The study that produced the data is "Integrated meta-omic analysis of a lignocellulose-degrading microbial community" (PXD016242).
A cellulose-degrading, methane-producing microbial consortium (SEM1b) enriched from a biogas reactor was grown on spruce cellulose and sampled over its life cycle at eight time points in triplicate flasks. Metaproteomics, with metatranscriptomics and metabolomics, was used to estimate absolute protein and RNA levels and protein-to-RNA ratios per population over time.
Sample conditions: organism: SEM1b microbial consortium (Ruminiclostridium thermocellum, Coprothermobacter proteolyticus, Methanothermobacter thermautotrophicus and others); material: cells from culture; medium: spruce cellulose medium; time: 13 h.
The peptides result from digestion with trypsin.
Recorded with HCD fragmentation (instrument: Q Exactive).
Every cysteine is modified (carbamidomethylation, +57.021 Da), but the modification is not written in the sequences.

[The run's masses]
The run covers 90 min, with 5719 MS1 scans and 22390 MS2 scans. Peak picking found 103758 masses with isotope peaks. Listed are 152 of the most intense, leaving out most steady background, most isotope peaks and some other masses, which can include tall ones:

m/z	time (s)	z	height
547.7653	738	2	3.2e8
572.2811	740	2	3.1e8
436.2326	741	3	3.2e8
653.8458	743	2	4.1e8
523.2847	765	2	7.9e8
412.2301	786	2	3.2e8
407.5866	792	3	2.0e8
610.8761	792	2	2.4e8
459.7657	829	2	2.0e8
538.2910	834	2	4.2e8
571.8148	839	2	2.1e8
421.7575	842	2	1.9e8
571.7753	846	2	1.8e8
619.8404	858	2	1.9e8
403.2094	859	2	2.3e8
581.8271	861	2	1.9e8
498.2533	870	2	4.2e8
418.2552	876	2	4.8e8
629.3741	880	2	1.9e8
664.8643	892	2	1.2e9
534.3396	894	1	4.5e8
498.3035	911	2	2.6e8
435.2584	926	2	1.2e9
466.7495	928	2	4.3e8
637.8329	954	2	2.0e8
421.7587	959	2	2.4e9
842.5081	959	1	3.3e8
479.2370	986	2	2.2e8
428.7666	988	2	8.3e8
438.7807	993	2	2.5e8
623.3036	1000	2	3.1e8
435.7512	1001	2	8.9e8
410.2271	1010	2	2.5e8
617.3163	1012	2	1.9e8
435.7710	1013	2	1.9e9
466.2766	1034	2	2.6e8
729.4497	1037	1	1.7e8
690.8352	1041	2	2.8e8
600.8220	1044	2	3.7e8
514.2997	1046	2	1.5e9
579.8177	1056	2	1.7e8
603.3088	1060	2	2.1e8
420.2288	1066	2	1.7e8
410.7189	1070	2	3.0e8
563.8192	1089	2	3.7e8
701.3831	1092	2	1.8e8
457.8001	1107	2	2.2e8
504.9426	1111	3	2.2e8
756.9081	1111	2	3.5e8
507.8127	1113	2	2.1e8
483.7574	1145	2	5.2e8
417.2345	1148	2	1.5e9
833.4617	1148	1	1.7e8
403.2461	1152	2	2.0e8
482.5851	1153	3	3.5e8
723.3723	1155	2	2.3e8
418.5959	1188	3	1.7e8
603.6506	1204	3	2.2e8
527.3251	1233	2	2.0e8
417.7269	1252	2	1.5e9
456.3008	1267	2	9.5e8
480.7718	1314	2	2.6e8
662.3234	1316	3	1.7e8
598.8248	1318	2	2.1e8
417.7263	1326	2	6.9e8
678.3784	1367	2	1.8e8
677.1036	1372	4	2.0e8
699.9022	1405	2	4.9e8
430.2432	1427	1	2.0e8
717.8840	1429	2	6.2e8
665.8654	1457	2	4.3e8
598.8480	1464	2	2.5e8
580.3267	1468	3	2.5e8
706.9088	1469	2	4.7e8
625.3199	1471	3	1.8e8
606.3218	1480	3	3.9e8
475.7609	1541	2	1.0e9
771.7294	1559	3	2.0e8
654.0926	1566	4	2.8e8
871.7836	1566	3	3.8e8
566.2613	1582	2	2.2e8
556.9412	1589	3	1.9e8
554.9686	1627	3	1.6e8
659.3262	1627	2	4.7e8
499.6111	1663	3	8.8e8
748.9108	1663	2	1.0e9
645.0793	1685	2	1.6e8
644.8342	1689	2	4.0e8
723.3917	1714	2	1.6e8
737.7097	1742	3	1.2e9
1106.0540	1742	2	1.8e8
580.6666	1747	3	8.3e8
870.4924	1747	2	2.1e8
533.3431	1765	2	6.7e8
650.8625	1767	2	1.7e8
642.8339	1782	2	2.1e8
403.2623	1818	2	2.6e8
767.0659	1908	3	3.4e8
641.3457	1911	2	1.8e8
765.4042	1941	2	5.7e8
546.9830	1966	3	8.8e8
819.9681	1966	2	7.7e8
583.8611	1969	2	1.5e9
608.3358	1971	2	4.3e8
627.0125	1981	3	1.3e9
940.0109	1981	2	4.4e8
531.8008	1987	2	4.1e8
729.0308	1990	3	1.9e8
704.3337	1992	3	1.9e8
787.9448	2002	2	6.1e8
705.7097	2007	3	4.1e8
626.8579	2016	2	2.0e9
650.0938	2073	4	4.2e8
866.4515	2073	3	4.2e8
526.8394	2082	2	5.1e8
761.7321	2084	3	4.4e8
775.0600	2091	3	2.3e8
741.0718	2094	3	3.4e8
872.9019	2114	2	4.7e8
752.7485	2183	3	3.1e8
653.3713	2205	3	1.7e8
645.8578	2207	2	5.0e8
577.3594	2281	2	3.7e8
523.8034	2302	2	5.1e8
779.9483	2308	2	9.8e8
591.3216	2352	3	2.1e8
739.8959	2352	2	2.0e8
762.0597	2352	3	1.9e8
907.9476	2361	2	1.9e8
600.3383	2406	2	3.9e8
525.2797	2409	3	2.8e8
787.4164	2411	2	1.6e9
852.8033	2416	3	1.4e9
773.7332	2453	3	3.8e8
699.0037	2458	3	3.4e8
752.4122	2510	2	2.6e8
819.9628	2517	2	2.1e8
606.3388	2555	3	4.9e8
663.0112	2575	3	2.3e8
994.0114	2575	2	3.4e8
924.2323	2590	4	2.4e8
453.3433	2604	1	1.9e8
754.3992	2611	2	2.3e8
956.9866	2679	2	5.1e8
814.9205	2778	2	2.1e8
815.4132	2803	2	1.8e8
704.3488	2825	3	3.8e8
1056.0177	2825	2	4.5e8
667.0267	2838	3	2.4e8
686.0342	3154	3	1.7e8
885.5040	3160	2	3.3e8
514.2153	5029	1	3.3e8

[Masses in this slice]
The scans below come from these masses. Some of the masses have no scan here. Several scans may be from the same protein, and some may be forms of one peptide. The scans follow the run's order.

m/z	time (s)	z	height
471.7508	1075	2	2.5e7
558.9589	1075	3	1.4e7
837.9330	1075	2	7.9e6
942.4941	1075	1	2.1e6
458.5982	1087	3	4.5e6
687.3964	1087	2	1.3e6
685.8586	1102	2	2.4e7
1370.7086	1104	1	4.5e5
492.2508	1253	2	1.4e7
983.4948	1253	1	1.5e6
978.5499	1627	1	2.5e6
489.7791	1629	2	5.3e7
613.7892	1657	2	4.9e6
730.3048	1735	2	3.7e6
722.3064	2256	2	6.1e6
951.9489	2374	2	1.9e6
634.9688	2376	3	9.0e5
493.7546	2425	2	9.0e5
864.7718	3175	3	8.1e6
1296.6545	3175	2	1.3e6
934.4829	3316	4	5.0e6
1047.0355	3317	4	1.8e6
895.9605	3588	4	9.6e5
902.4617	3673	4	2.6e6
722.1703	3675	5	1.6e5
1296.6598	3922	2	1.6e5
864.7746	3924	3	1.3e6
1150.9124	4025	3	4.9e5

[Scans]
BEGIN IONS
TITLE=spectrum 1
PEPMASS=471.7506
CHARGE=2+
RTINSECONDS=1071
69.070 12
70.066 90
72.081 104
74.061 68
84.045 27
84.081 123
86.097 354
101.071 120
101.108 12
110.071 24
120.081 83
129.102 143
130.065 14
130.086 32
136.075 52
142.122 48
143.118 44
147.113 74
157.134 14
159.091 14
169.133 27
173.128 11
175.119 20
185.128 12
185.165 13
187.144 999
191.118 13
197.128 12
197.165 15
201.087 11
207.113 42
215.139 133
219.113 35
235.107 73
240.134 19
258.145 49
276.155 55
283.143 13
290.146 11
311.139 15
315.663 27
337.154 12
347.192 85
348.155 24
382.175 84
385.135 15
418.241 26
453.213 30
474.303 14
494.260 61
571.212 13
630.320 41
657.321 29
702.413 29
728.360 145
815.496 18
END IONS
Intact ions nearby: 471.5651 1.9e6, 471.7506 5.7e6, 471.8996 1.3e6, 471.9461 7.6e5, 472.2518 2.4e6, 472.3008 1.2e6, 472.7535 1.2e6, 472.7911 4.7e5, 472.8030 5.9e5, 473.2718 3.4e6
Candidates: {"TIAYFAEK": "99%"}
Peak annotations: 74.06 is a1 | 84.05 is Imm-E-H2O | 84.08 is Imm-K-NH3 | 86.10 is Imm-L/I | 101.11 is Imm-K | 120.08 is Imm-F | 129.10 is y1-H2O | 130.09 is y1-NH3 | 136.08 is Imm-Y | 147.11 is y1 | 157.13 is int. IA-CO | 185.13 is int. IA | 187.14 is a2 | 191.12 is int. FA-CO | 197.13 is b2-H2O | 201.09 is int. AE | 207.11 is int. AY-CO | 215.14 is b2 | 219.11 is int. FA | 235.11 is int. AY | 258.15 is y2-H2O | 276.16 is y2 | 283.14 is int. YF-CO | 311.14 is int. YF | 347.19 is y3 | 348.16 is int. FAE | 382.18 is int. AYF | 453.21 is int. AYFA | 494.26 is y4 | 657.32 is y5 | 728.36 is y6

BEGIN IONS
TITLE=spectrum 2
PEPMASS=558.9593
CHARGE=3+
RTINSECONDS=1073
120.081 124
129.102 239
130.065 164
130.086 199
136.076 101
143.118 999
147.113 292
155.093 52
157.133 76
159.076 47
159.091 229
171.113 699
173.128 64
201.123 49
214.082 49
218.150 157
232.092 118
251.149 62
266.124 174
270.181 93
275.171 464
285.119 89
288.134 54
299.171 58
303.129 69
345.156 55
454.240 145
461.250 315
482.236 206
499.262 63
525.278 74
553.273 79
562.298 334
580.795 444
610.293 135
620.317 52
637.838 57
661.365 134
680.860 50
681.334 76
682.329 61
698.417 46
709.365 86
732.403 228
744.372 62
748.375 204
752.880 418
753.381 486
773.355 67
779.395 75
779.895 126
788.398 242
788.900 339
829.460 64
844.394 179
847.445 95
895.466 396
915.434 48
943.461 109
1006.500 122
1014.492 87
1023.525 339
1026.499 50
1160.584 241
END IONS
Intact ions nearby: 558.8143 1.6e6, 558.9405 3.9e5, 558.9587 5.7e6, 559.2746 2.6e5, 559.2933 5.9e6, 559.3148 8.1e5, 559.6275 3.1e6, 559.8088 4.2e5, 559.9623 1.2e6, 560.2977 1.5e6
Candidates: {"VASGSIHQYAVTWGAK": "99%"}
Peak annotations: 129.10 is y1-H2O | 130.09 is y1-NH3 | 136.08 is Imm-Y | 143.12 is a2 | 147.11 is y1 | 159.08 is int. AS | 159.09 is Imm-W | 171.11 is b2 | 201.12 is y2-NH3 | 214.08 is int. SGS-H2O | 218.15 is y2 | 232.09 is int. SGS | 251.15 is int. IH | 266.12 is int. HQ | 275.17 is y3 | 288.13 is int. TW | 303.13 is int. ASGS | 345.16 is int. TWG | 461.25 is y4 | 562.30 is y5 | 580.80 is y10^2+ | 661.37 is y6 | 709.37 is y13^2+ | 732.40 is y7 | 744.37 is y14-NH3^2+ | 752.88 is y14^2+ | 753.38 is y14^2+ M+1 | 779.40 is y15-H2O^2+ | 779.90 is y15-H2O^2+ M+1 | 788.40 is y15^2+ | 788.90 is y15^2+ M+1 | 895.47 is y8 | 943.46 is b9 | 1006.50 is y9-NH3 | 1014.49 is b10 | 1023.53 is y9 | 1160.58 is y10

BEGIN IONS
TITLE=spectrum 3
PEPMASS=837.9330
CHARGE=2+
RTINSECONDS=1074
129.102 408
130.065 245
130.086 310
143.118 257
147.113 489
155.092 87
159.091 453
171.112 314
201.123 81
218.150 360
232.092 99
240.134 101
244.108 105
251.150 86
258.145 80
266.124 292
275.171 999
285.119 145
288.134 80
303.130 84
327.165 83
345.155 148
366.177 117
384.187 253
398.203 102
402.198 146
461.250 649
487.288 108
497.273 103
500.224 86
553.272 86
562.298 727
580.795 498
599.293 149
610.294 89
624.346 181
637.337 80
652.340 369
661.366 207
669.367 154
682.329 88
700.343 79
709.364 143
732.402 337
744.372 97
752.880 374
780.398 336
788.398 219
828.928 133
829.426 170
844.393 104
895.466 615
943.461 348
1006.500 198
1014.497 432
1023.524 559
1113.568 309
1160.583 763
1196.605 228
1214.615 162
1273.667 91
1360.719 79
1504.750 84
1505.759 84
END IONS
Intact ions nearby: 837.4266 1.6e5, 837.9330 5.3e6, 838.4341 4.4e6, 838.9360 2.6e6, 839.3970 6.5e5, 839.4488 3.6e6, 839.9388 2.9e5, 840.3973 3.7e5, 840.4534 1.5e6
The same neutral mass as scan 2, in a different charge state and at about the same time. Shared peaks include scan 2's y7, y8, y9, y10, y10^2+, y13^2+, y14^2+ and y15^2+.
Candidates: {"VASGSIHQYAVTWGAK": "99%"}
Peak annotations: 129.10 is y1-H2O | 130.09 is y1-NH3 | 143.12 is a2 | 147.11 is y1 | 159.09 is Imm-W | 171.11 is b2 | 201.12 is y2-NH3 | 218.15 is y2 | 232.09 is int. SGS | 240.13 is b3-H2O | 244.11 is int. WG | 251.15 is int. IH | 258.15 is b3 | 266.12 is int. HQ | 275.17 is y3 | 288.13 is int. TW | 303.13 is int. ASGS | 345.16 is int. TWG | 384.19 is b5-H2O | 402.20 is b5 | 461.25 is y4 | 497.27 is b6-H2O | 500.22 is int. HQYA | 562.30 is y5 | 580.80 is y10^2+ | 599.29 is b12-NH3^2+ | 624.35 is a7 | 637.34 is y11^2+ | 652.34 is b7 | 661.37 is y6 | 709.36 is y13^2+ | 732.40 is y7 | 744.37 is y14-NH3^2+ | 752.88 is y14^2+ | 780.40 is b8 | 788.40 is y15^2+ | 828.93 is precursor-H2O^2+ | 829.43 is precursor-NH3^2+ | 895.47 is y8 | 943.46 is b9 | 1006.50 is y9-NH3 | 1014.50 is b10 | 1023.52 is y9 | 1113.57 is b11 | 1160.58 is y10 | 1196.61 is b12-H2O | 1214.62 is b12 | 1273.67 is y11 | 1504.75 is y14 | 1505.76 is y14 M+1

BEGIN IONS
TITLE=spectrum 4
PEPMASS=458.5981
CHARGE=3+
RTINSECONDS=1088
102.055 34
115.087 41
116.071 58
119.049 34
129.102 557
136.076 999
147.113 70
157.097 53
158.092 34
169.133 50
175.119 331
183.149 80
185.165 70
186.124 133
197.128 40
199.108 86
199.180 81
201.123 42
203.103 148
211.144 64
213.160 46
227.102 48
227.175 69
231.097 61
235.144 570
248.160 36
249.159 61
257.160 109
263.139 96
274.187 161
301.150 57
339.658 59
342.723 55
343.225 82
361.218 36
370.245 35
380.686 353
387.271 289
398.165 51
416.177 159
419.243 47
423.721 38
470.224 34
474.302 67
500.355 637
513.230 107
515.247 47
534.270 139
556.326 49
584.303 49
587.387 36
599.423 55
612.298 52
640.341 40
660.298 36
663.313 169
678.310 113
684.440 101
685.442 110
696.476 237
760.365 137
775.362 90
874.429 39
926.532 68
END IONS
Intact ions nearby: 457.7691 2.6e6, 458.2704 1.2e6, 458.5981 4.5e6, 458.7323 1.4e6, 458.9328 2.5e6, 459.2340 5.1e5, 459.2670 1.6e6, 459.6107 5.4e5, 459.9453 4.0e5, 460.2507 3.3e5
Candidates: {"YVGKDDPVLIVR": "99%"}
Peak annotations: 129.10 is int. VG-CO | 136.08 is Imm-Y | 157.10 is int. VG | 158.09 is y1-NH3 | 169.13 is int. PV-CO | 175.12 is y1 | 185.17 is int. VL-CO | 186.12 is int. GK | 197.13 is int. PV | 199.18 is int. LI-CO | 213.16 is int. VL | 227.18 is int. LI | 235.14 is a2 | 257.16 is y2-NH3 | 263.14 is b2 | 274.19 is y2 | 301.15 is int. GKD | 339.66 is b6^2+ | 370.25 is y3-NH3 | 387.27 is y3 | 416.18 is int. GKDD | 500.36 is y4 | 556.33 is y10^2+ | 599.42 is y5 | 660.30 is b6-H2O | 678.31 is b6 | 696.48 is y6 | 775.36 is b7 | 874.43 is b8 | 926.53 is y8

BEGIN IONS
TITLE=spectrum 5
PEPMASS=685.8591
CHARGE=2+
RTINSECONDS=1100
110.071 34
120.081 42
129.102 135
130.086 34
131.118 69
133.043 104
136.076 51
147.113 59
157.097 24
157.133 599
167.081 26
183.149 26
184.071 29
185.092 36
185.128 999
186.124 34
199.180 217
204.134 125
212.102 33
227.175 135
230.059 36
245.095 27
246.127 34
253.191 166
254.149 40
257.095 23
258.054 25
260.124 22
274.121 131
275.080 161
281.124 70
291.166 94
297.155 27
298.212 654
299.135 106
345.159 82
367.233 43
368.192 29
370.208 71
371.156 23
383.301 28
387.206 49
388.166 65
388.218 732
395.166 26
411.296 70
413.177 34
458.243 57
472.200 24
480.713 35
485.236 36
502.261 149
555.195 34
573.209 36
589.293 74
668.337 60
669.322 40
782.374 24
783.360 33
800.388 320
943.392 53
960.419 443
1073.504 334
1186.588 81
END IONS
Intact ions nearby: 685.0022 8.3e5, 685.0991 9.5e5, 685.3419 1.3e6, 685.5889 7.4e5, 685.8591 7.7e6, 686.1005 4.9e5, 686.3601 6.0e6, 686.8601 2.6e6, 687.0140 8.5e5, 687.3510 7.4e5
Candidates: {"ALILCNPSNPSGK": "99%"}
Peak annotations: 129.10 is y1-H2O | 130.09 is y1-NH3 | 133.04 is Imm-C(cam) | 147.11 is y1 | 157.10 is int. PS-CO | 157.13 is a2 | 167.08 is int. PS-H2O | 185.09 is int. PS | 185.13 is b2 | 186.12 is y2-H2O | 199.18 is int. LI-CO | 204.13 is y2 | 212.10 is int. NP | 227.18 is int. LI | 246.13 is int. LC-CO | 274.12 is int. LC | 275.08 is int. CN | 281.12 is int. NPS-H2O | 291.17 is y3 | 298.21 is b3 | 299.14 is int. NPS | 370.21 is y4-H2O | 383.30 is a4 | 387.21 is int. ILC | 388.17 is int. LCN | 388.22 is y4 | 411.30 is b4 | 413.18 is int. NPSN | 472.20 is y9-NH3^2+ | 480.71 is y9^2+ | 485.24 is y5-NH3 | 502.26 is y5 | 589.29 is y6 | 668.34 is b6-NH3 | 669.32 is y7-NH3 | 782.37 is y8-H2O | 783.36 is y8-NH3 | 800.39 is y8 | 943.39 is y9-NH3 | 960.42 is y9 | 1073.50 is y10 | 1186.59 is y11

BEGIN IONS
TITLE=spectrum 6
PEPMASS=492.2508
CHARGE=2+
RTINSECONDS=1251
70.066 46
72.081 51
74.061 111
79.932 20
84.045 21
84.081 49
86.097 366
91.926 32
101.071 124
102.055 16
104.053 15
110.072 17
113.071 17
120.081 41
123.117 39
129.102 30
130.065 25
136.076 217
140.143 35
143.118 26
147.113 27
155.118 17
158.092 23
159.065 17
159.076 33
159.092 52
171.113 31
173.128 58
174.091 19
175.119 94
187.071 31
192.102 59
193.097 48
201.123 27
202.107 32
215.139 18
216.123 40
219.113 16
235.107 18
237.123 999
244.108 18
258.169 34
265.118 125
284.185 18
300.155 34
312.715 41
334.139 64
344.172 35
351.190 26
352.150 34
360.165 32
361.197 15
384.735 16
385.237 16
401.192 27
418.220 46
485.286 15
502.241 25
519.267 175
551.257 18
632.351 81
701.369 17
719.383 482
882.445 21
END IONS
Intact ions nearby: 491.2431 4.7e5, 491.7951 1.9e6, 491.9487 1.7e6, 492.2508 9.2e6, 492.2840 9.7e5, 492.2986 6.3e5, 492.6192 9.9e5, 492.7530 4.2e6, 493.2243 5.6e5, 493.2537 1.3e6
Candidates: {"TYSITGWR": "99%"}
Peak annotations: 74.06 is a1 | 86.10 is Imm-L/I | 136.08 is Imm-Y | 158.09 is y1-NH3 | 159.08 is int. TG | 159.09 is Imm-W | 173.13 is int. SI-CO | 175.12 is y1 | 201.12 is int. SI | 215.14 is int. IT | 237.12 is a2 | 244.11 is int. GW | 265.12 is b2 | 334.14 is b3-H2O | 344.17 is y2-NH3 | 351.19 is y6-H2O^2+ | 352.15 is b3 | 361.20 is y2 | 401.19 is y3-NH3 | 418.22 is y3 | 502.24 is y4-NH3 | 519.27 is y4 | 632.35 is y5 | 701.37 is y6-H2O | 719.38 is y6 | 882.45 is y7

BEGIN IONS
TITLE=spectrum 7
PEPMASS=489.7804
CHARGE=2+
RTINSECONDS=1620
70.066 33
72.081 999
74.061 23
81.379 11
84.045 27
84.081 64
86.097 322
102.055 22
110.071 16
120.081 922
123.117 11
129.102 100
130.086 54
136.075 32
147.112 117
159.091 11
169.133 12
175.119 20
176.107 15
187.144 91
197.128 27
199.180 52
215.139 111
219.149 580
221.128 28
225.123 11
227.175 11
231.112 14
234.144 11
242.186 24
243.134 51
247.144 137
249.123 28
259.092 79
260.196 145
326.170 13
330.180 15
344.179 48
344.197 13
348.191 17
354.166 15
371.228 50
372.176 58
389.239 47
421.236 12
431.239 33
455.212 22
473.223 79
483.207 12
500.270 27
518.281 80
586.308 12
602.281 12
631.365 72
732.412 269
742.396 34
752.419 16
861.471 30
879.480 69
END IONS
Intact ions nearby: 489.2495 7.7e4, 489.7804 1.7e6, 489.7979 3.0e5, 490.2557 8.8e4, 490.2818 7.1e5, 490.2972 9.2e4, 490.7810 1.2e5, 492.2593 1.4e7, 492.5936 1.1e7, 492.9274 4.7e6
Candidates: {"VFTLEELK": "99%"}
Peak annotations: 72.08 is Imm-V | 74.06 is Imm-T | 84.05 is Imm-E-H2O | 84.08 is Imm-K-NH3 | 86.10 is Imm-L/I | 102.06 is Imm-E | 120.08 is Imm-F | 129.10 is y1-H2O | 130.09 is y1-NH3 | 147.11 is y1 | 187.14 is int. TL-CO | 197.13 is int. TL-H2O | 215.14 is int. TL | 219.15 is a2 | 221.13 is int. FT-CO | 225.12 is int. LE-H2O | 231.11 is int. FT-H2O | 242.19 is y2-H2O | 243.13 is int. LE | 247.14 is b2 | 249.12 is int. FT | 259.09 is int. EE | 260.20 is y2 | 326.17 is int. TLE-H2O | 330.18 is b3-H2O | 344.18 is int. TLE | 348.19 is b3 | 354.17 is int. LEE-H2O | 371.23 is y3-H2O | 372.18 is int. LEE | 389.24 is y3 | 431.24 is y7-H2O^2+ | 473.22 is int. TLEE | 500.27 is y4-H2O | 518.28 is y4 | 631.37 is y5 | 732.41 is y6 | 861.47 is y7-H2O | 879.48 is y7

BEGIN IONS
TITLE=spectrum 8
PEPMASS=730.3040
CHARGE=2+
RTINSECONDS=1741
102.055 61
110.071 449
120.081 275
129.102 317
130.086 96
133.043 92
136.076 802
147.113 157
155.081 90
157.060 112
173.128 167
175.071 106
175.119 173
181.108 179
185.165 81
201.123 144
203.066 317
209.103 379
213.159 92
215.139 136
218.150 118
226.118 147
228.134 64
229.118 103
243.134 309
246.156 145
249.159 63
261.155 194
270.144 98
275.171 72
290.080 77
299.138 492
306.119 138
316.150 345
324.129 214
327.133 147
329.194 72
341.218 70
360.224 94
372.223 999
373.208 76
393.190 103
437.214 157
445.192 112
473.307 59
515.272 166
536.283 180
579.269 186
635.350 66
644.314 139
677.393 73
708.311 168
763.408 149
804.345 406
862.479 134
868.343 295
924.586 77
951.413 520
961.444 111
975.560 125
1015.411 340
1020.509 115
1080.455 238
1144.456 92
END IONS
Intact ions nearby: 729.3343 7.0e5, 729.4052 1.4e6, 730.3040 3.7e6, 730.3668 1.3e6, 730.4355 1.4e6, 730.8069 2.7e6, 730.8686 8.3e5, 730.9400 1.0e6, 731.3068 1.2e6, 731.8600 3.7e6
Candidates: {"SDLEFCEWM[Oxidation]AR": "99%"}
Peak annotations: 102.06 is Imm-E | 120.08 is Imm-F | 133.04 is Imm-C(cam) | 175.07 is a2 | 175.12 is y1 | 203.07 is b2 | 246.16 is y2 | 316.15 is b3 | 329.19 is y3-CH4SO | 393.19 is y3 | 445.19 is b4 | 515.27 is y4-CH4SO | 579.27 is y4 | 644.31 is y5-CH4SO | 708.31 is y5 | 804.35 is y6-CH4SO | 868.34 is y6 | 951.41 is y7-CH4SO | 1015.41 is y7 | 1080.46 is y8-CH4SO | 1144.46 is y8

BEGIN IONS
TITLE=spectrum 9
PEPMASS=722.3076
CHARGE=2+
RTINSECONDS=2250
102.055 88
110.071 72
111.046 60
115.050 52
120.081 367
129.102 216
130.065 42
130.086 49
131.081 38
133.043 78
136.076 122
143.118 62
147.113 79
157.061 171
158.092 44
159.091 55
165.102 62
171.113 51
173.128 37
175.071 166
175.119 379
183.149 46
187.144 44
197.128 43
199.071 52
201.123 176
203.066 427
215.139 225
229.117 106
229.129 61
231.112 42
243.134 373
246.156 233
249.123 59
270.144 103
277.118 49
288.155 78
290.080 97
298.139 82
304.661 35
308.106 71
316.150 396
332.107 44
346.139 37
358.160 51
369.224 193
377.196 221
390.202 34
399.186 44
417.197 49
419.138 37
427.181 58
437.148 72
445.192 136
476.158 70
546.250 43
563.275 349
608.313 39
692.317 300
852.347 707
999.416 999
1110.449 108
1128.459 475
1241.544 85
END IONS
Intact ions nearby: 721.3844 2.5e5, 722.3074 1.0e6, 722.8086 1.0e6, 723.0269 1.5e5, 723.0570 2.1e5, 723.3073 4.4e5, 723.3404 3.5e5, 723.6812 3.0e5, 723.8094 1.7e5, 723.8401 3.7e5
Against scan 8, this peptide measures about 15.99 Da lighter. The peaks in common include scan 8's b2, b3, b4, y1 and y2. Shifted by that mass: that scan's y3 to 377.20, y4 to 563.28, y5 to 692.32, y6 to 852.35, y7 to 999.42.
Candidates: {"SDLEFCEWMAR": "99%"}
Peak annotations: 102.06 is Imm-E | 120.08 is Imm-F | 133.04 is Imm-C(cam) | 158.09 is y1-NH3 | 159.09 is Imm-W | 175.07 is a2 | 175.12 is y1 | 201.12 is int. DL-CO | 203.07 is b2 | 215.14 is int. LE-CO | 229.12 is int. DL | 229.13 is y2-NH3 | 243.13 is int. LE | 246.16 is y2 | 249.12 is int. EF-CO | 277.12 is int. EF | 288.16 is a3 | 290.08 is int. CE | 298.14 is b3-H2O | 308.11 is int. FC | 316.15 is b3 | 358.16 is int. DLE | 377.20 is y3 | 390.20 is int. LEF | 417.20 is a4 | 419.14 is int. EFC-H2O | 427.18 is b4-H2O | 437.15 is int. EFC | 445.19 is b4 | 476.16 is int. CEW | 546.25 is y4-NH3 | 563.28 is y4 | 692.32 is y5 | 852.35 is y6 | 999.42 is y7 | 1110.45 is y8-H2O | 1128.46 is y8 | 1241.54 is y9

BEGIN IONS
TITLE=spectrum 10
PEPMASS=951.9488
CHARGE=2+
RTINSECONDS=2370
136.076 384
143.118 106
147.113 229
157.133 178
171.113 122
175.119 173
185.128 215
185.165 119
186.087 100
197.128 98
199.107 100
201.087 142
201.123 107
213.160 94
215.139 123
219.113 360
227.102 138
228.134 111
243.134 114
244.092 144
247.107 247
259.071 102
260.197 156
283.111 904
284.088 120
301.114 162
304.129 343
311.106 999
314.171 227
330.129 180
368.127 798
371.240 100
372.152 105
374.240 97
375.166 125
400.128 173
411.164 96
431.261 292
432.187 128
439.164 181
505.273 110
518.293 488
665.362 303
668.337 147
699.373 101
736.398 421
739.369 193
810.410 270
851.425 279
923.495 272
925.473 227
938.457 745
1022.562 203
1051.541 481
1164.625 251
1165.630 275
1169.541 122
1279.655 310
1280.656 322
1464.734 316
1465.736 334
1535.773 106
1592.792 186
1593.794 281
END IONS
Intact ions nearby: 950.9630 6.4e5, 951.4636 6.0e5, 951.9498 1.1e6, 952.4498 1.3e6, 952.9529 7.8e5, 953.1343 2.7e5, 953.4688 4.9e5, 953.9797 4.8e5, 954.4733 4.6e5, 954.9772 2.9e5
Candidates: {"M[Oxidation]YGAGQDLLSDAFSGNIK": "99%"}
Peak annotations: 136.08 is Imm-Y | 147.11 is y1 | 186.09 is int. GQ | 201.12 is int. LS | 219.11 is int. AF | 228.13 is int. NI | 244.09 is int. QD | 247.11 is b2-CH4SO | 260.20 is y2 | 283.11 is a2 | 301.11 is int. GQD | 304.13 is b3-CH4SO | 311.11 is b2 | 368.13 is b3 | 372.15 is int. AGQD | 374.24 is y3 | 375.17 is b4-CH4SO | 431.26 is y4 | 432.19 is b5-CH4SO | 439.16 is b4 | 518.29 is y5 | 665.36 is y6 | 736.40 is y7 | 851.43 is y8 | 938.46 is y9 | 1051.54 is y10 | 1164.63 is y11 | 1165.63 is y11 M+1 | 1279.66 is y12 | 1280.66 is y12 M+1 | 1464.73 is y14 | 1465.74 is y14 M+1 | 1535.77 is y15 | 1592.79 is y16 | 1593.79 is y16 M+1

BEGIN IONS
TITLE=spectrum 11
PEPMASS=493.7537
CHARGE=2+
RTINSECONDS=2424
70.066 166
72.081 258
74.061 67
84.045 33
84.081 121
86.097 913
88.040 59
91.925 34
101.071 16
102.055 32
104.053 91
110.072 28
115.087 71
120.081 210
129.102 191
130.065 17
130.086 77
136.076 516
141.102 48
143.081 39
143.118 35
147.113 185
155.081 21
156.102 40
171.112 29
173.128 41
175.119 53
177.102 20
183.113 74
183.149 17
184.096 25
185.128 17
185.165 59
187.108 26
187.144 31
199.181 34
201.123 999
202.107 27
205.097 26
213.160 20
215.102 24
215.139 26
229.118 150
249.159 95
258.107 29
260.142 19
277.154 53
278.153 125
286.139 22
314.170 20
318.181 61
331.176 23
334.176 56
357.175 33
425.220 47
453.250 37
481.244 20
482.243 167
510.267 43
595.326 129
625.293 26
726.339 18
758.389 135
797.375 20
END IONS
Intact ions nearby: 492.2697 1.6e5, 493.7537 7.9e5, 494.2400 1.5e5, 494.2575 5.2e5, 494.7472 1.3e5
Candidates: {"DLYLGFMK": "99%"}
Peak annotations: 84.08 is Imm-K-NH3 | 86.10 is Imm-L/I | 88.04 is a1 | 104.05 is Imm-M | 120.08 is Imm-F | 129.10 is y1-H2O | 130.09 is y1-NH3 | 136.08 is Imm-Y | 143.12 is int. LG-CO | 147.11 is y1 | 171.11 is int. LG | 177.10 is int. GF-CO | 201.12 is a2 | 205.10 is int. GF | 229.12 is b2 | 249.16 is int. LY-CO | 260.14 is y2-H2O | 277.15 is int. LY | 278.15 is y2 | 318.18 is int. LGF | 334.18 is int. YLG | 425.22 is y3 | 481.24 is int. YLGF | 482.24 is y4 | 595.33 is y5 | 758.39 is y6

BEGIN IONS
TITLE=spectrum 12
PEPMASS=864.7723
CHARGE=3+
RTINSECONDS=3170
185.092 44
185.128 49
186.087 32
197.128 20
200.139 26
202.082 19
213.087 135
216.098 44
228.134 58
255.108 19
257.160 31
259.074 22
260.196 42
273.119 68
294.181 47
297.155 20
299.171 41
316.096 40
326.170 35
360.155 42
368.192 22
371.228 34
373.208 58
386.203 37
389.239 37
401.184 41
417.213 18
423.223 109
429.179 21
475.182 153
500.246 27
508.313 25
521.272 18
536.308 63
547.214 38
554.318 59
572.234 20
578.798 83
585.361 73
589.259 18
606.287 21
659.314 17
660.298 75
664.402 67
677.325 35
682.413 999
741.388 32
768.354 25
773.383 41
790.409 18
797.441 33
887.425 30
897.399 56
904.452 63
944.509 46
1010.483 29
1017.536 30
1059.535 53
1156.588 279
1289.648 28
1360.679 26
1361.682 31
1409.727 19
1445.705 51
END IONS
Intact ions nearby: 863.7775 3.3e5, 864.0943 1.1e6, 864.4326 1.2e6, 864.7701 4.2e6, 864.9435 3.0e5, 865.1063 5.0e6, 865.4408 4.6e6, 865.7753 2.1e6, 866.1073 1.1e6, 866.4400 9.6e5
Candidates: {"IANSYGAINLSQGFPDFDPPVELK": "99%"}
Peak annotations: 185.09 is int. PD-CO | 185.13 is b2 | 186.09 is int. AN | 197.13 is int. PV | 200.14 is int. IN-CO | 202.08 is int. NS | 213.09 is int. PD | 216.10 is int. SQ | 228.13 is int. IN | 255.11 is int. ANS-H2O | 260.20 is y2 | 273.12 is int. ANS | 294.18 is int. PPV | 299.17 is b3 | 326.17 is int. PVE | 360.16 is int. FPD | 368.19 is b4-H2O | 371.23 is y3-H2O | 386.20 is b4 | 389.24 is y3 | 423.22 is int. PPVE | 475.18 is int. PDFD | 521.27 is y9-H2O^2+ | 536.31 is int. PPVEL | 572.23 is int. PDFDP | 578.80 is y10^2+ | 585.36 is y5 | 589.26 is b6-NH3 | 606.29 is b6 | 659.31 is b7-H2O | 660.30 is b7-NH3 | 664.40 is y6-H2O | 677.33 is b7 | 682.41 is y6 | 773.38 is b8-NH3 | 790.41 is b8 | 797.44 is y7 | 887.43 is b9-NH3 | 904.45 is b9 | 944.51 is y8 | 1017.54 is b10 | 1059.54 is y9 | 1156.59 is y10 | 1289.65 is b13 | 1360.68 is y12 | 1361.68 is y12 M+1

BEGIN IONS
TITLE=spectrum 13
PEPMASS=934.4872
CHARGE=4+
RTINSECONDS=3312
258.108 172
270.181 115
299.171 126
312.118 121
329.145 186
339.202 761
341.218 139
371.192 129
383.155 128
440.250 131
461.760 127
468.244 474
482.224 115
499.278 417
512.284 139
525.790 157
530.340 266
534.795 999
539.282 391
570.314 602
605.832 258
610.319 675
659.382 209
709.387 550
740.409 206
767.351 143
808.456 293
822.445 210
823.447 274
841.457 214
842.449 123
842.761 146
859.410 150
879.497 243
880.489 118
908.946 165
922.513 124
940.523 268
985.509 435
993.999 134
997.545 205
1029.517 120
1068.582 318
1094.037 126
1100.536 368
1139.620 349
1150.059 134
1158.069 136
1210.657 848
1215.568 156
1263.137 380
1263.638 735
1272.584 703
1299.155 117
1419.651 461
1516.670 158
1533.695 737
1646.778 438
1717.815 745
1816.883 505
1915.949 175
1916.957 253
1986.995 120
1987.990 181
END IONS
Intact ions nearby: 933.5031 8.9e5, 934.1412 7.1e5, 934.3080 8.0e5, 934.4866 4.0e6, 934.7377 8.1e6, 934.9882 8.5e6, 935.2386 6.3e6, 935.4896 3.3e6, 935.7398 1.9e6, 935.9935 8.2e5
Candidates: {"KVHDFLTVGAAAPLQEAAVVALNFGDDYYENLKR": "99%"}
Peak annotations: 258.11 is int. QE | 270.18 is int. AVV | 299.17 is int. ALN | 329.15 is int. QEA | 339.20 is int. PLQ | 341.22 is int. AAVV | 371.19 is int. LQE | 461.76 is b8-H2O^2+ | 468.24 is int. PLQE | 499.28 is b9^2+ | 525.79 is b10-H2O^2+ | 530.34 is y4 | 534.80 is b10^2+ | 539.28 is int. PLQEA | 570.31 is b11^2+ | 605.83 is b12^2+ | 610.32 is int. PLQEAA | 659.38 is y5 | 740.41 is b6 | 767.35 is y12^2+ | 822.45 is y6 | 823.45 is b7-H2O | 841.46 is b7 | 859.41 is y14^2+ | 908.95 is y15^2+ | 922.51 is b8-H2O | 940.52 is b8 | 985.51 is y7 | 994.00 is y17^2+ | 997.55 is b9 | 1029.52 is y18^2+ | 1068.58 is b10 | 1094.04 is y19^2+ | 1100.54 is y8 | 1139.62 is b11 | 1158.07 is y20^2+ | 1210.66 is b12 | 1215.57 is y9 | 1263.14 is y22^2+ | 1263.64 is y22^2+ M+1 | 1272.58 is y10 | 1419.65 is y11 | 1516.67 is y12-NH3 | 1533.70 is y12 | 1646.78 is y13 | 1717.82 is y14 | 1816.88 is y15 | 1915.95 is y16 | 1916.96 is y16 M+1 | 1987.00 is y17 | 1987.99 is y17 M+1

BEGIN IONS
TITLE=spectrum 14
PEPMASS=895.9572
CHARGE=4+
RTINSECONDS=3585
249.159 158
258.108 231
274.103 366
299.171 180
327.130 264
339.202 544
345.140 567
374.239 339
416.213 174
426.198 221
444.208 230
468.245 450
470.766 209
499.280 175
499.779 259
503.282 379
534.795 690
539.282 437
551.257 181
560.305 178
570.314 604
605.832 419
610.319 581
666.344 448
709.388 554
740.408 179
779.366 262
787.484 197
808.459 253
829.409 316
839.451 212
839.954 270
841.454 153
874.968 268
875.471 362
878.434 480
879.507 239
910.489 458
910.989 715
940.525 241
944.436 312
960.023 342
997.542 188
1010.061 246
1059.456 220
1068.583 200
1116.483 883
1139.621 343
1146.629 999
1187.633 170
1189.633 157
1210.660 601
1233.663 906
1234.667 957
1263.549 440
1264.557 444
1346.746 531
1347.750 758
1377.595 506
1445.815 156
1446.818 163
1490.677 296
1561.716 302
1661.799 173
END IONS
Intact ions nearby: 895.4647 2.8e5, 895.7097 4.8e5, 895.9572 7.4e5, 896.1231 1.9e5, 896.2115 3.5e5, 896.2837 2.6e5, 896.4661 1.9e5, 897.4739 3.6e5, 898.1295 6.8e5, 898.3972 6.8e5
Candidates: {"KVHDFLTVGAAAPLQEAAVVALNFGDDYYENLK picked at isotope +2": "98%"}
Peak annotations: 258.11 is int. QE | 299.17 is int. ALN | 339.20 is int. PLQ | 374.24 is y3 | 468.25 is int. PLQE | 470.77 is b8^2+ | 499.28 is b9^2+ | 499.78 is b9^2+ M+1 | 503.28 is y4 | 534.80 is b10^2+ | 539.28 is int. PLQEA | 570.31 is b11^2+ | 605.83 is b12^2+ | 610.32 is int. PLQEAA | 666.34 is y5 | 740.41 is b6 | 829.41 is y6 | 839.45 is b16^2+ | 839.95 is b16^2+ M+1 | 841.45 is b7 | 874.97 is b17^2+ | 875.47 is b17^2+ M+1 | 910.49 is b18^2+ | 910.99 is b18^2+ M+1 | 940.53 is b8 | 944.44 is y7 | 960.02 is b19^2+ | 997.54 is b9 | 1059.46 is y8 | 1068.58 is b10 | 1116.48 is y9 | 1139.62 is b11 | 1210.66 is b12 | 1263.55 is y10 | 1264.56 is y10 M+1 | 1377.60 is y11 | 1490.68 is y12 | 1561.72 is y13

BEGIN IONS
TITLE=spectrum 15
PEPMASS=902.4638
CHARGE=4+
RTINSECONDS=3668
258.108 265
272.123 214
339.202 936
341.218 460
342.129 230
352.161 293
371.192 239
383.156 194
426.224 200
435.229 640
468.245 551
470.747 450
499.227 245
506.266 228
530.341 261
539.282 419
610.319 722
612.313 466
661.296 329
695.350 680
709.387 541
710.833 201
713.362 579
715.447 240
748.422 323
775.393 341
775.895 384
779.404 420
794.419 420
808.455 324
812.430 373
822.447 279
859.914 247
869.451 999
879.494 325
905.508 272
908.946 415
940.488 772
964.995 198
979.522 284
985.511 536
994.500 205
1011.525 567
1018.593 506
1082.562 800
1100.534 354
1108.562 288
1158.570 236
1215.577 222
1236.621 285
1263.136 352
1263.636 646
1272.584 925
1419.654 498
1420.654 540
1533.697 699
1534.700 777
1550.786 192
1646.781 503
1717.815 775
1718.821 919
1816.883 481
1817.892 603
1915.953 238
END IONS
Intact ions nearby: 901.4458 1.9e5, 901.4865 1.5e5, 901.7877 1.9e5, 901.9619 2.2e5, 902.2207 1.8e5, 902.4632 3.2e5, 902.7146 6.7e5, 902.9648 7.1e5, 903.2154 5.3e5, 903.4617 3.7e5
Relative to scan 13, this peptide measures about 128.09 Da lighter. The peaks in common include that scan's y11, y12, y13, y14, y15, y15^2+, y16 and y22^2+. Shifted by that mass, divided by the ion's charge: scan 13's b6 to 612.31 (b5 here), b7 to 713.36 (b6 here), b8 to 812.43 (b7 here), b9 to 869.45 (b8 here), b9^2+ to 435.23 (b8^2+ here).
Candidates: {"VHDFLTVGAAAPLQEAAVVALNFGDDYYENLKR": "99%"}
Peak annotations: 258.11 is int. QE | 272.12 is int. EAA | 339.20 is int. PLQ | 341.22 is int. AAVV | 352.16 is b3 | 371.19 is int. LQE | 426.22 is b8-H2O^2+ | 435.23 is b8^2+ | 468.25 is int. PLQE | 470.75 is b9^2+ | 499.23 is b4 | 506.27 is b10^2+ | 530.34 is y4 | 539.28 is int. PLQEA | 610.32 is int. PLQEAA | 612.31 is b5 | 695.35 is b6-H2O | 713.36 is b6 | 794.42 is b7-H2O | 812.43 is b7 | 822.45 is y6 | 869.45 is b8 | 908.95 is y15^2+ | 940.49 is b9 | 985.51 is y7 | 1011.53 is b10 | 1082.56 is b11 | 1100.53 is y8 | 1263.14 is y22^2+ | 1263.64 is y22^2+ M+1 | 1272.58 is y10 | 1419.65 is y11 | 1420.65 is y11 M+1 | 1533.70 is y12 | 1534.70 is y12 M+1 | 1646.78 is y13 | 1717.82 is y14 | 1718.82 is y14 M+1 | 1816.88 is y15 | 1817.89 is y15 M+1 | 1915.95 is y16

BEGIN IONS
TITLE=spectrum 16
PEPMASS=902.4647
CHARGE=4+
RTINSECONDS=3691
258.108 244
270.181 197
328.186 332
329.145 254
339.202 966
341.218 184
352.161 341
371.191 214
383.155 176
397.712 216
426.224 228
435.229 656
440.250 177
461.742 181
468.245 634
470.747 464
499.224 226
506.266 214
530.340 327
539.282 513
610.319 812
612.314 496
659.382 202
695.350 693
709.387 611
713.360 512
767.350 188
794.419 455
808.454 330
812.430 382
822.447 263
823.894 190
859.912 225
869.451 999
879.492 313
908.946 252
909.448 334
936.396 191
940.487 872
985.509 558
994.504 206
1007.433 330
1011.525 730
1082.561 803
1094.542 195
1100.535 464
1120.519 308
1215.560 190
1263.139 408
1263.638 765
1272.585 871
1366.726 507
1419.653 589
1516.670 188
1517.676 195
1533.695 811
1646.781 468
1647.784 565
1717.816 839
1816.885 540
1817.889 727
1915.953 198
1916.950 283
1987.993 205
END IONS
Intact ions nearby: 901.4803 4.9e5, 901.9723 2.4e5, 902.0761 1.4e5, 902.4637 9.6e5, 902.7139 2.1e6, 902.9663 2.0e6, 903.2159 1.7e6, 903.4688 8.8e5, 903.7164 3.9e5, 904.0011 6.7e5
The same precursor as scan 15 and at about the same time. The peaks in common include that scan's y11, y12, y13, y14, y15, y15^2+, y16 and y22^2+.
Candidates: {"VHDFLTVGAAAPLQEAAVVALNFGDDYYENLKR": "99%"}
Peak annotations: 258.11 is int. QE | 270.18 is int. AVV | 329.15 is int. QEA | 339.20 is int. PLQ | 341.22 is int. AAVV | 352.16 is b3 | 371.19 is int. LQE | 397.71 is b7-H2O^2+ | 426.22 is b8-H2O^2+ | 435.23 is b8^2+ | 461.74 is b9-H2O^2+ | 468.25 is int. PLQE | 470.75 is b9^2+ | 499.22 is b4 | 506.27 is b10^2+ | 530.34 is y4 | 539.28 is int. PLQEA | 610.32 is int. PLQEAA | 612.31 is b5 | 659.38 is y5 | 695.35 is b6-H2O | 713.36 is b6 | 767.35 is y12^2+ | 794.42 is b7-H2O | 812.43 is b7 | 822.45 is y6 | 823.89 is y13^2+ | 869.45 is b8 | 908.95 is y15^2+ | 909.45 is y15^2+ M+1 | 940.49 is b9 | 985.51 is y7 | 1011.53 is b10 | 1082.56 is b11 | 1100.54 is y8 | 1215.56 is y9 | 1263.14 is y22^2+ | 1263.64 is y22^2+ M+1 | 1272.59 is y10 | 1419.65 is y11 | 1516.67 is y12-NH3 | 1517.68 is y12-NH3 M+1 | 1533.70 is y12 | 1646.78 is y13 | 1647.78 is y13 M+1 | 1717.82 is y14 | 1816.89 is y15 | 1817.89 is y15 M+1 | 1915.95 is y16 | 1916.95 is y16 M+1

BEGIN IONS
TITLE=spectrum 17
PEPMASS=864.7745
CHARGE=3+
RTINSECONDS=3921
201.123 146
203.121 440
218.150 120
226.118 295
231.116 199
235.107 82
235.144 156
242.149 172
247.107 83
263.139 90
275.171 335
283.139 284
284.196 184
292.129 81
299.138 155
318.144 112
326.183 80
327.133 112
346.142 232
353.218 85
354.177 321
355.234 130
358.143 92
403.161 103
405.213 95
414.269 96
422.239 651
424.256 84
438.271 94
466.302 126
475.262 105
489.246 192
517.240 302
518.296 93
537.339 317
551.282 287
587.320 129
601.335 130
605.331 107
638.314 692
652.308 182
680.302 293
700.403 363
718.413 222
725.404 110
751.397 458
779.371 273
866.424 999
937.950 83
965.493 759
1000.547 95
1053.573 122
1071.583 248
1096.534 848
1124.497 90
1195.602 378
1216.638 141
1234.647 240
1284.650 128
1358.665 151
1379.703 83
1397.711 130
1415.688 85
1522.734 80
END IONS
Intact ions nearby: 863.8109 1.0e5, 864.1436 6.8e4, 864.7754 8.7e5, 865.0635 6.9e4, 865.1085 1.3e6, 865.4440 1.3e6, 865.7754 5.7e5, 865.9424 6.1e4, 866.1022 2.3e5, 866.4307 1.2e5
Candidates: {"LGLAYTVPQGAYYVMVDISEFGAK": "99%"}
Peak annotations: 201.12 is y2-NH3 | 218.15 is y2 | 226.12 is int. PQ | 235.11 is int. AY | 235.14 is int. YV-CO | 242.15 is int. GLA | 263.14 is int. YV | 275.17 is y3 | 283.14 is int. PQG | 284.20 is b3 | 292.13 is int. GAY | 299.14 is int. YY-CO | 327.13 is int. YY | 346.14 is int. MVD | 354.18 is int. PQGA | 355.23 is b4 | 405.21 is y4-NH3 | 422.24 is y4 | 517.24 is int. PQGAY | 518.30 is b5 | 551.28 is y5 | 601.34 is b6-H2O | 638.31 is y6 | 680.30 is int. PQGAYY | 700.40 is b7-H2O | 718.41 is b7 | 751.40 is y7 | 866.42 is y8 | 937.95 is y17^2+ | 965.49 is y9 | 1000.55 is b10 | 1053.57 is b11-H2O | 1071.58 is b11 | 1096.53 is y10 | 1195.60 is y11 | 1216.64 is b12-H2O | 1234.65 is b12 | 1358.67 is y12 | 1379.70 is b13-H2O | 1397.71 is b13
Likely also present: VMTATASQGLAFMWEMLHIAAASR (3+), giving 231.12 is b2 | 475.26 is y5 | 725.40 is y7 | 1284.65 is y11 | 1415.69 is y12

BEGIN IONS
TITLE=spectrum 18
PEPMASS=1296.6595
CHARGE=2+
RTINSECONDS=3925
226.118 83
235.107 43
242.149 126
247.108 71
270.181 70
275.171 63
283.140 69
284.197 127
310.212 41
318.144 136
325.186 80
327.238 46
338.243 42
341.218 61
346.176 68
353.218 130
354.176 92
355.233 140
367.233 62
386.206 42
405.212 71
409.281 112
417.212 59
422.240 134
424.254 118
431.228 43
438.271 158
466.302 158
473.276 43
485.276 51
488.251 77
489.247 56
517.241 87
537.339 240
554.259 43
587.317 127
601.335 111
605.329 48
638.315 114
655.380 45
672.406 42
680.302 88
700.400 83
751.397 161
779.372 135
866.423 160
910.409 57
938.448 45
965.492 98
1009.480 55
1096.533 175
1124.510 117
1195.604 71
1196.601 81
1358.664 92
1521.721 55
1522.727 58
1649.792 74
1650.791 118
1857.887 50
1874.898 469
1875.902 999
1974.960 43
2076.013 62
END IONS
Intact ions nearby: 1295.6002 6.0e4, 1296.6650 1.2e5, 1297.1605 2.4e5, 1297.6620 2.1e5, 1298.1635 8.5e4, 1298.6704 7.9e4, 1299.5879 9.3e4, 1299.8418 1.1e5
Same neutral mass as scan 17, in a different charge state and at about the same time. Recurring here: scan 17's y4, y6, y7, y8, y9, y10, y11 and y12.
Candidates: {"LGLAYTVPQGAYYVMVDISEFGAK": "99%"}
Peak annotations: 242.15 is int. GLA | 275.17 is y3 | 283.14 is int. PQG | 284.20 is b3 | 325.19 is int. VPQ | 327.24 is a4 | 354.18 is int. PQGA | 355.23 is b4 | 405.21 is y4-NH3 | 422.24 is y4 | 517.24 is int. PQGAY | 601.34 is b6-H2O | 638.32 is y6 | 680.30 is int. PQGAYY | 700.40 is b7-H2O | 751.40 is y7 | 866.42 is y8 | 965.49 is y9 | 1096.53 is y10 | 1195.60 is y11 | 1196.60 is y11 M+1 | 1358.66 is y12 | 1521.72 is y13 | 1522.73 is y13 M+1 | 1649.79 is y15 | 1650.79 is y15 M+1 | 1874.90 is y17 | 1875.90 is y17 M+1

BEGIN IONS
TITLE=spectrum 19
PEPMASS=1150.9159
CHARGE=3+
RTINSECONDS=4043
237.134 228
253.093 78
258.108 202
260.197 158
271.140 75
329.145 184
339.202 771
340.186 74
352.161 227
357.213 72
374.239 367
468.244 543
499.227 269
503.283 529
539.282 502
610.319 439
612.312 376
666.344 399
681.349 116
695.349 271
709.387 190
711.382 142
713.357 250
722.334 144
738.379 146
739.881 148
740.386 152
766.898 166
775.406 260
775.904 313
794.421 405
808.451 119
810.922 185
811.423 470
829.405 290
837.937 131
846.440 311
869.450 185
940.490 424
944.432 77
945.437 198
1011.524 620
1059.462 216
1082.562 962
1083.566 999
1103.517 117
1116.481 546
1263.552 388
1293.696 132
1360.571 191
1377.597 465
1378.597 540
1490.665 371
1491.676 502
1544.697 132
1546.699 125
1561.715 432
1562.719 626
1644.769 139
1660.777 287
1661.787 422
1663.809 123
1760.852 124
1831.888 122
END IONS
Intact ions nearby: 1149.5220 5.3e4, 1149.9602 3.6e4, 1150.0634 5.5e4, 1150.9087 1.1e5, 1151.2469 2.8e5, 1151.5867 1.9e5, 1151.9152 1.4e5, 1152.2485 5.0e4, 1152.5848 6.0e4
Compared with scan 15, this peptide measures about 156.10 Da lighter. The peaks in common include scan 15's b3, b4, b5, b6, b8, b9, b10 and b11. Shifted by that mass: that scan's y4 to 374.24 (y3 here), y6 to 666.34 (y5 here), y7 to 829.41 (y6 here), y8 to 944.43 (y7 here), y10 to 1116.48 (y9 here).
Candidates: {"VHDFLTVGAAAPLQEAAVVALNFGDDYYENLK": "99%"}
Peak annotations: 237.13 is b2 | 253.09 is int. HD | 258.11 is int. QE | 260.20 is y2 | 271.14 is int. GAAA | 329.15 is int. QEA | 339.20 is int. PLQ | 352.16 is b3 | 357.21 is y3-NH3 | 374.24 is y3 | 468.24 is int. PLQE | 499.23 is b4 | 503.28 is y4 | 539.28 is int. PLQEA | 610.32 is int. PLQEAA | 612.31 is b5 | 666.34 is y5 | 695.35 is b6-H2O | 713.36 is b6 | 775.41 is b15^2+ | 775.90 is b15^2+ M+1 | 794.42 is b7-H2O | 810.92 is b16^2+ | 829.41 is y6 | 846.44 is b17^2+ | 869.45 is b8 | 940.49 is b9 | 944.43 is y7 | 1011.52 is b10 | 1059.46 is y8 | 1082.56 is b11 | 1083.57 is b11 M+1 | 1116.48 is y9 | 1263.55 is y10 | 1360.57 is y11-NH3 | 1377.60 is y11 | 1378.60 is y11 M+1 | 1490.67 is y12 | 1491.68 is y12 M+1 | 1544.70 is y13-NH3 | 1561.72 is y13 | 1562.72 is y13 M+1 | 1660.78 is y14 | 1661.79 is y14 M+1

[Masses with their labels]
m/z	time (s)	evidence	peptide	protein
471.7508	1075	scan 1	TIAYFAEK	Aminotransferase (A3DJ63)
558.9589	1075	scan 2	VASGSIHQYAVTWGAK	Aminotransferase (A3DJ63)
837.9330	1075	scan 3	VASGSIHQYAVTWGAK	Aminotransferase (A3DJ63)
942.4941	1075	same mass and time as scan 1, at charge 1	TIAYFAEK	Aminotransferase (A3DJ63)
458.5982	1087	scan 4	YVGKDDPVLIVR	fbp
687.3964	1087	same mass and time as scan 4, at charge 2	YVGKDDPVLIVR	fbp
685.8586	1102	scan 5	ALILCNPSNPSGK	Aminotransferase (A3DJ63)
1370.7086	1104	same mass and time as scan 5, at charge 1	ALILCNPSNPSGK	Aminotransferase (A3DJ63)
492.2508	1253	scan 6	TYSITGWR	Aminotransferase (A3DJ63)
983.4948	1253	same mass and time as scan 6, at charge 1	TYSITGWR	Aminotransferase (A3DJ63)
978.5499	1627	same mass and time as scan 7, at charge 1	VFTLEELK	Aminotransferase (A3DJ63)
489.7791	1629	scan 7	VFTLEELK	Aminotransferase (A3DJ63)
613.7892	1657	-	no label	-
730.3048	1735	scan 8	SDLEFCEWM[Oxidation]AR	Aminotransferase (A3DJ63)
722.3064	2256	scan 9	SDLEFCEWMAR	Aminotransferase (A3DJ63)
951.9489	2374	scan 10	M[Oxidation]YGAGQDLLSDAFSGNIK	fbp
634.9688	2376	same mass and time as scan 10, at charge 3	M[Oxidation]YGAGQDLLSDAFSGNIK	fbp
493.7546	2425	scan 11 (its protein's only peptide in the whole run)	DLYLGFMK	TolC family protein (A3DGA7) (rests on one peptide)
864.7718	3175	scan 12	IANSYGAINLSQGFPDFDPPVELK	Aminotransferase (A3DJ63)
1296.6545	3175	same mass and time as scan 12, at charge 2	IANSYGAINLSQGFPDFDPPVELK	Aminotransferase (A3DJ63)
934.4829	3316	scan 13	KVHDFLTVGAAAPLQEAAVVALNFGDDYYENLKR	Aminotransferase (A3DJ63)
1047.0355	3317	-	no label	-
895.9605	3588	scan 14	KVHDFLTVGAAAPLQEAAVVALNFGDDYYENLK picked at isotope +2	Aminotransferase (A3DJ63)
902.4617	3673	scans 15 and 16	VHDFLTVGAAAPLQEAAVVALNFGDDYYENLKR	Aminotransferase (A3DJ63)
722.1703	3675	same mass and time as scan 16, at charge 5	VHDFLTVGAAAPLQEAAVVALNFGDDYYENLKR	Aminotransferase (A3DJ63)
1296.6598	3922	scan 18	LGLAYTVPQGAYYVMVDISEFGAK	Aminotransferase (A3DJ63)
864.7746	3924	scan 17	LGLAYTVPQGAYYVMVDISEFGAK	Aminotransferase (A3DJ63)
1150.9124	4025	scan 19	VHDFLTVGAAAPLQEAAVVALNFGDDYYENLK	Aminotransferase (A3DJ63)

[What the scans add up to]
- Scans 1, 2, 3, 5, 6, 7, 8, 9, 12, 13, 14, 15, 16, 17, 18 and 19: 12 peptides of Aminotransferase (Cthe_2793, A3DJ63, Acetivibrio thermocellus). These scans cover residues 22-45, 51-66, 162-190, 233-240, 256-289 and 305-339 of its 390 residues.
- Scans 4 and 10: 2 peptides of Fructose-1,6-bisphosphate aldolase/phosphatase (fbp, F4LWX0, Tepidanaerobacter acetatoxydans). These scans cover residues 90-107 and 228-239 of its 362 residues.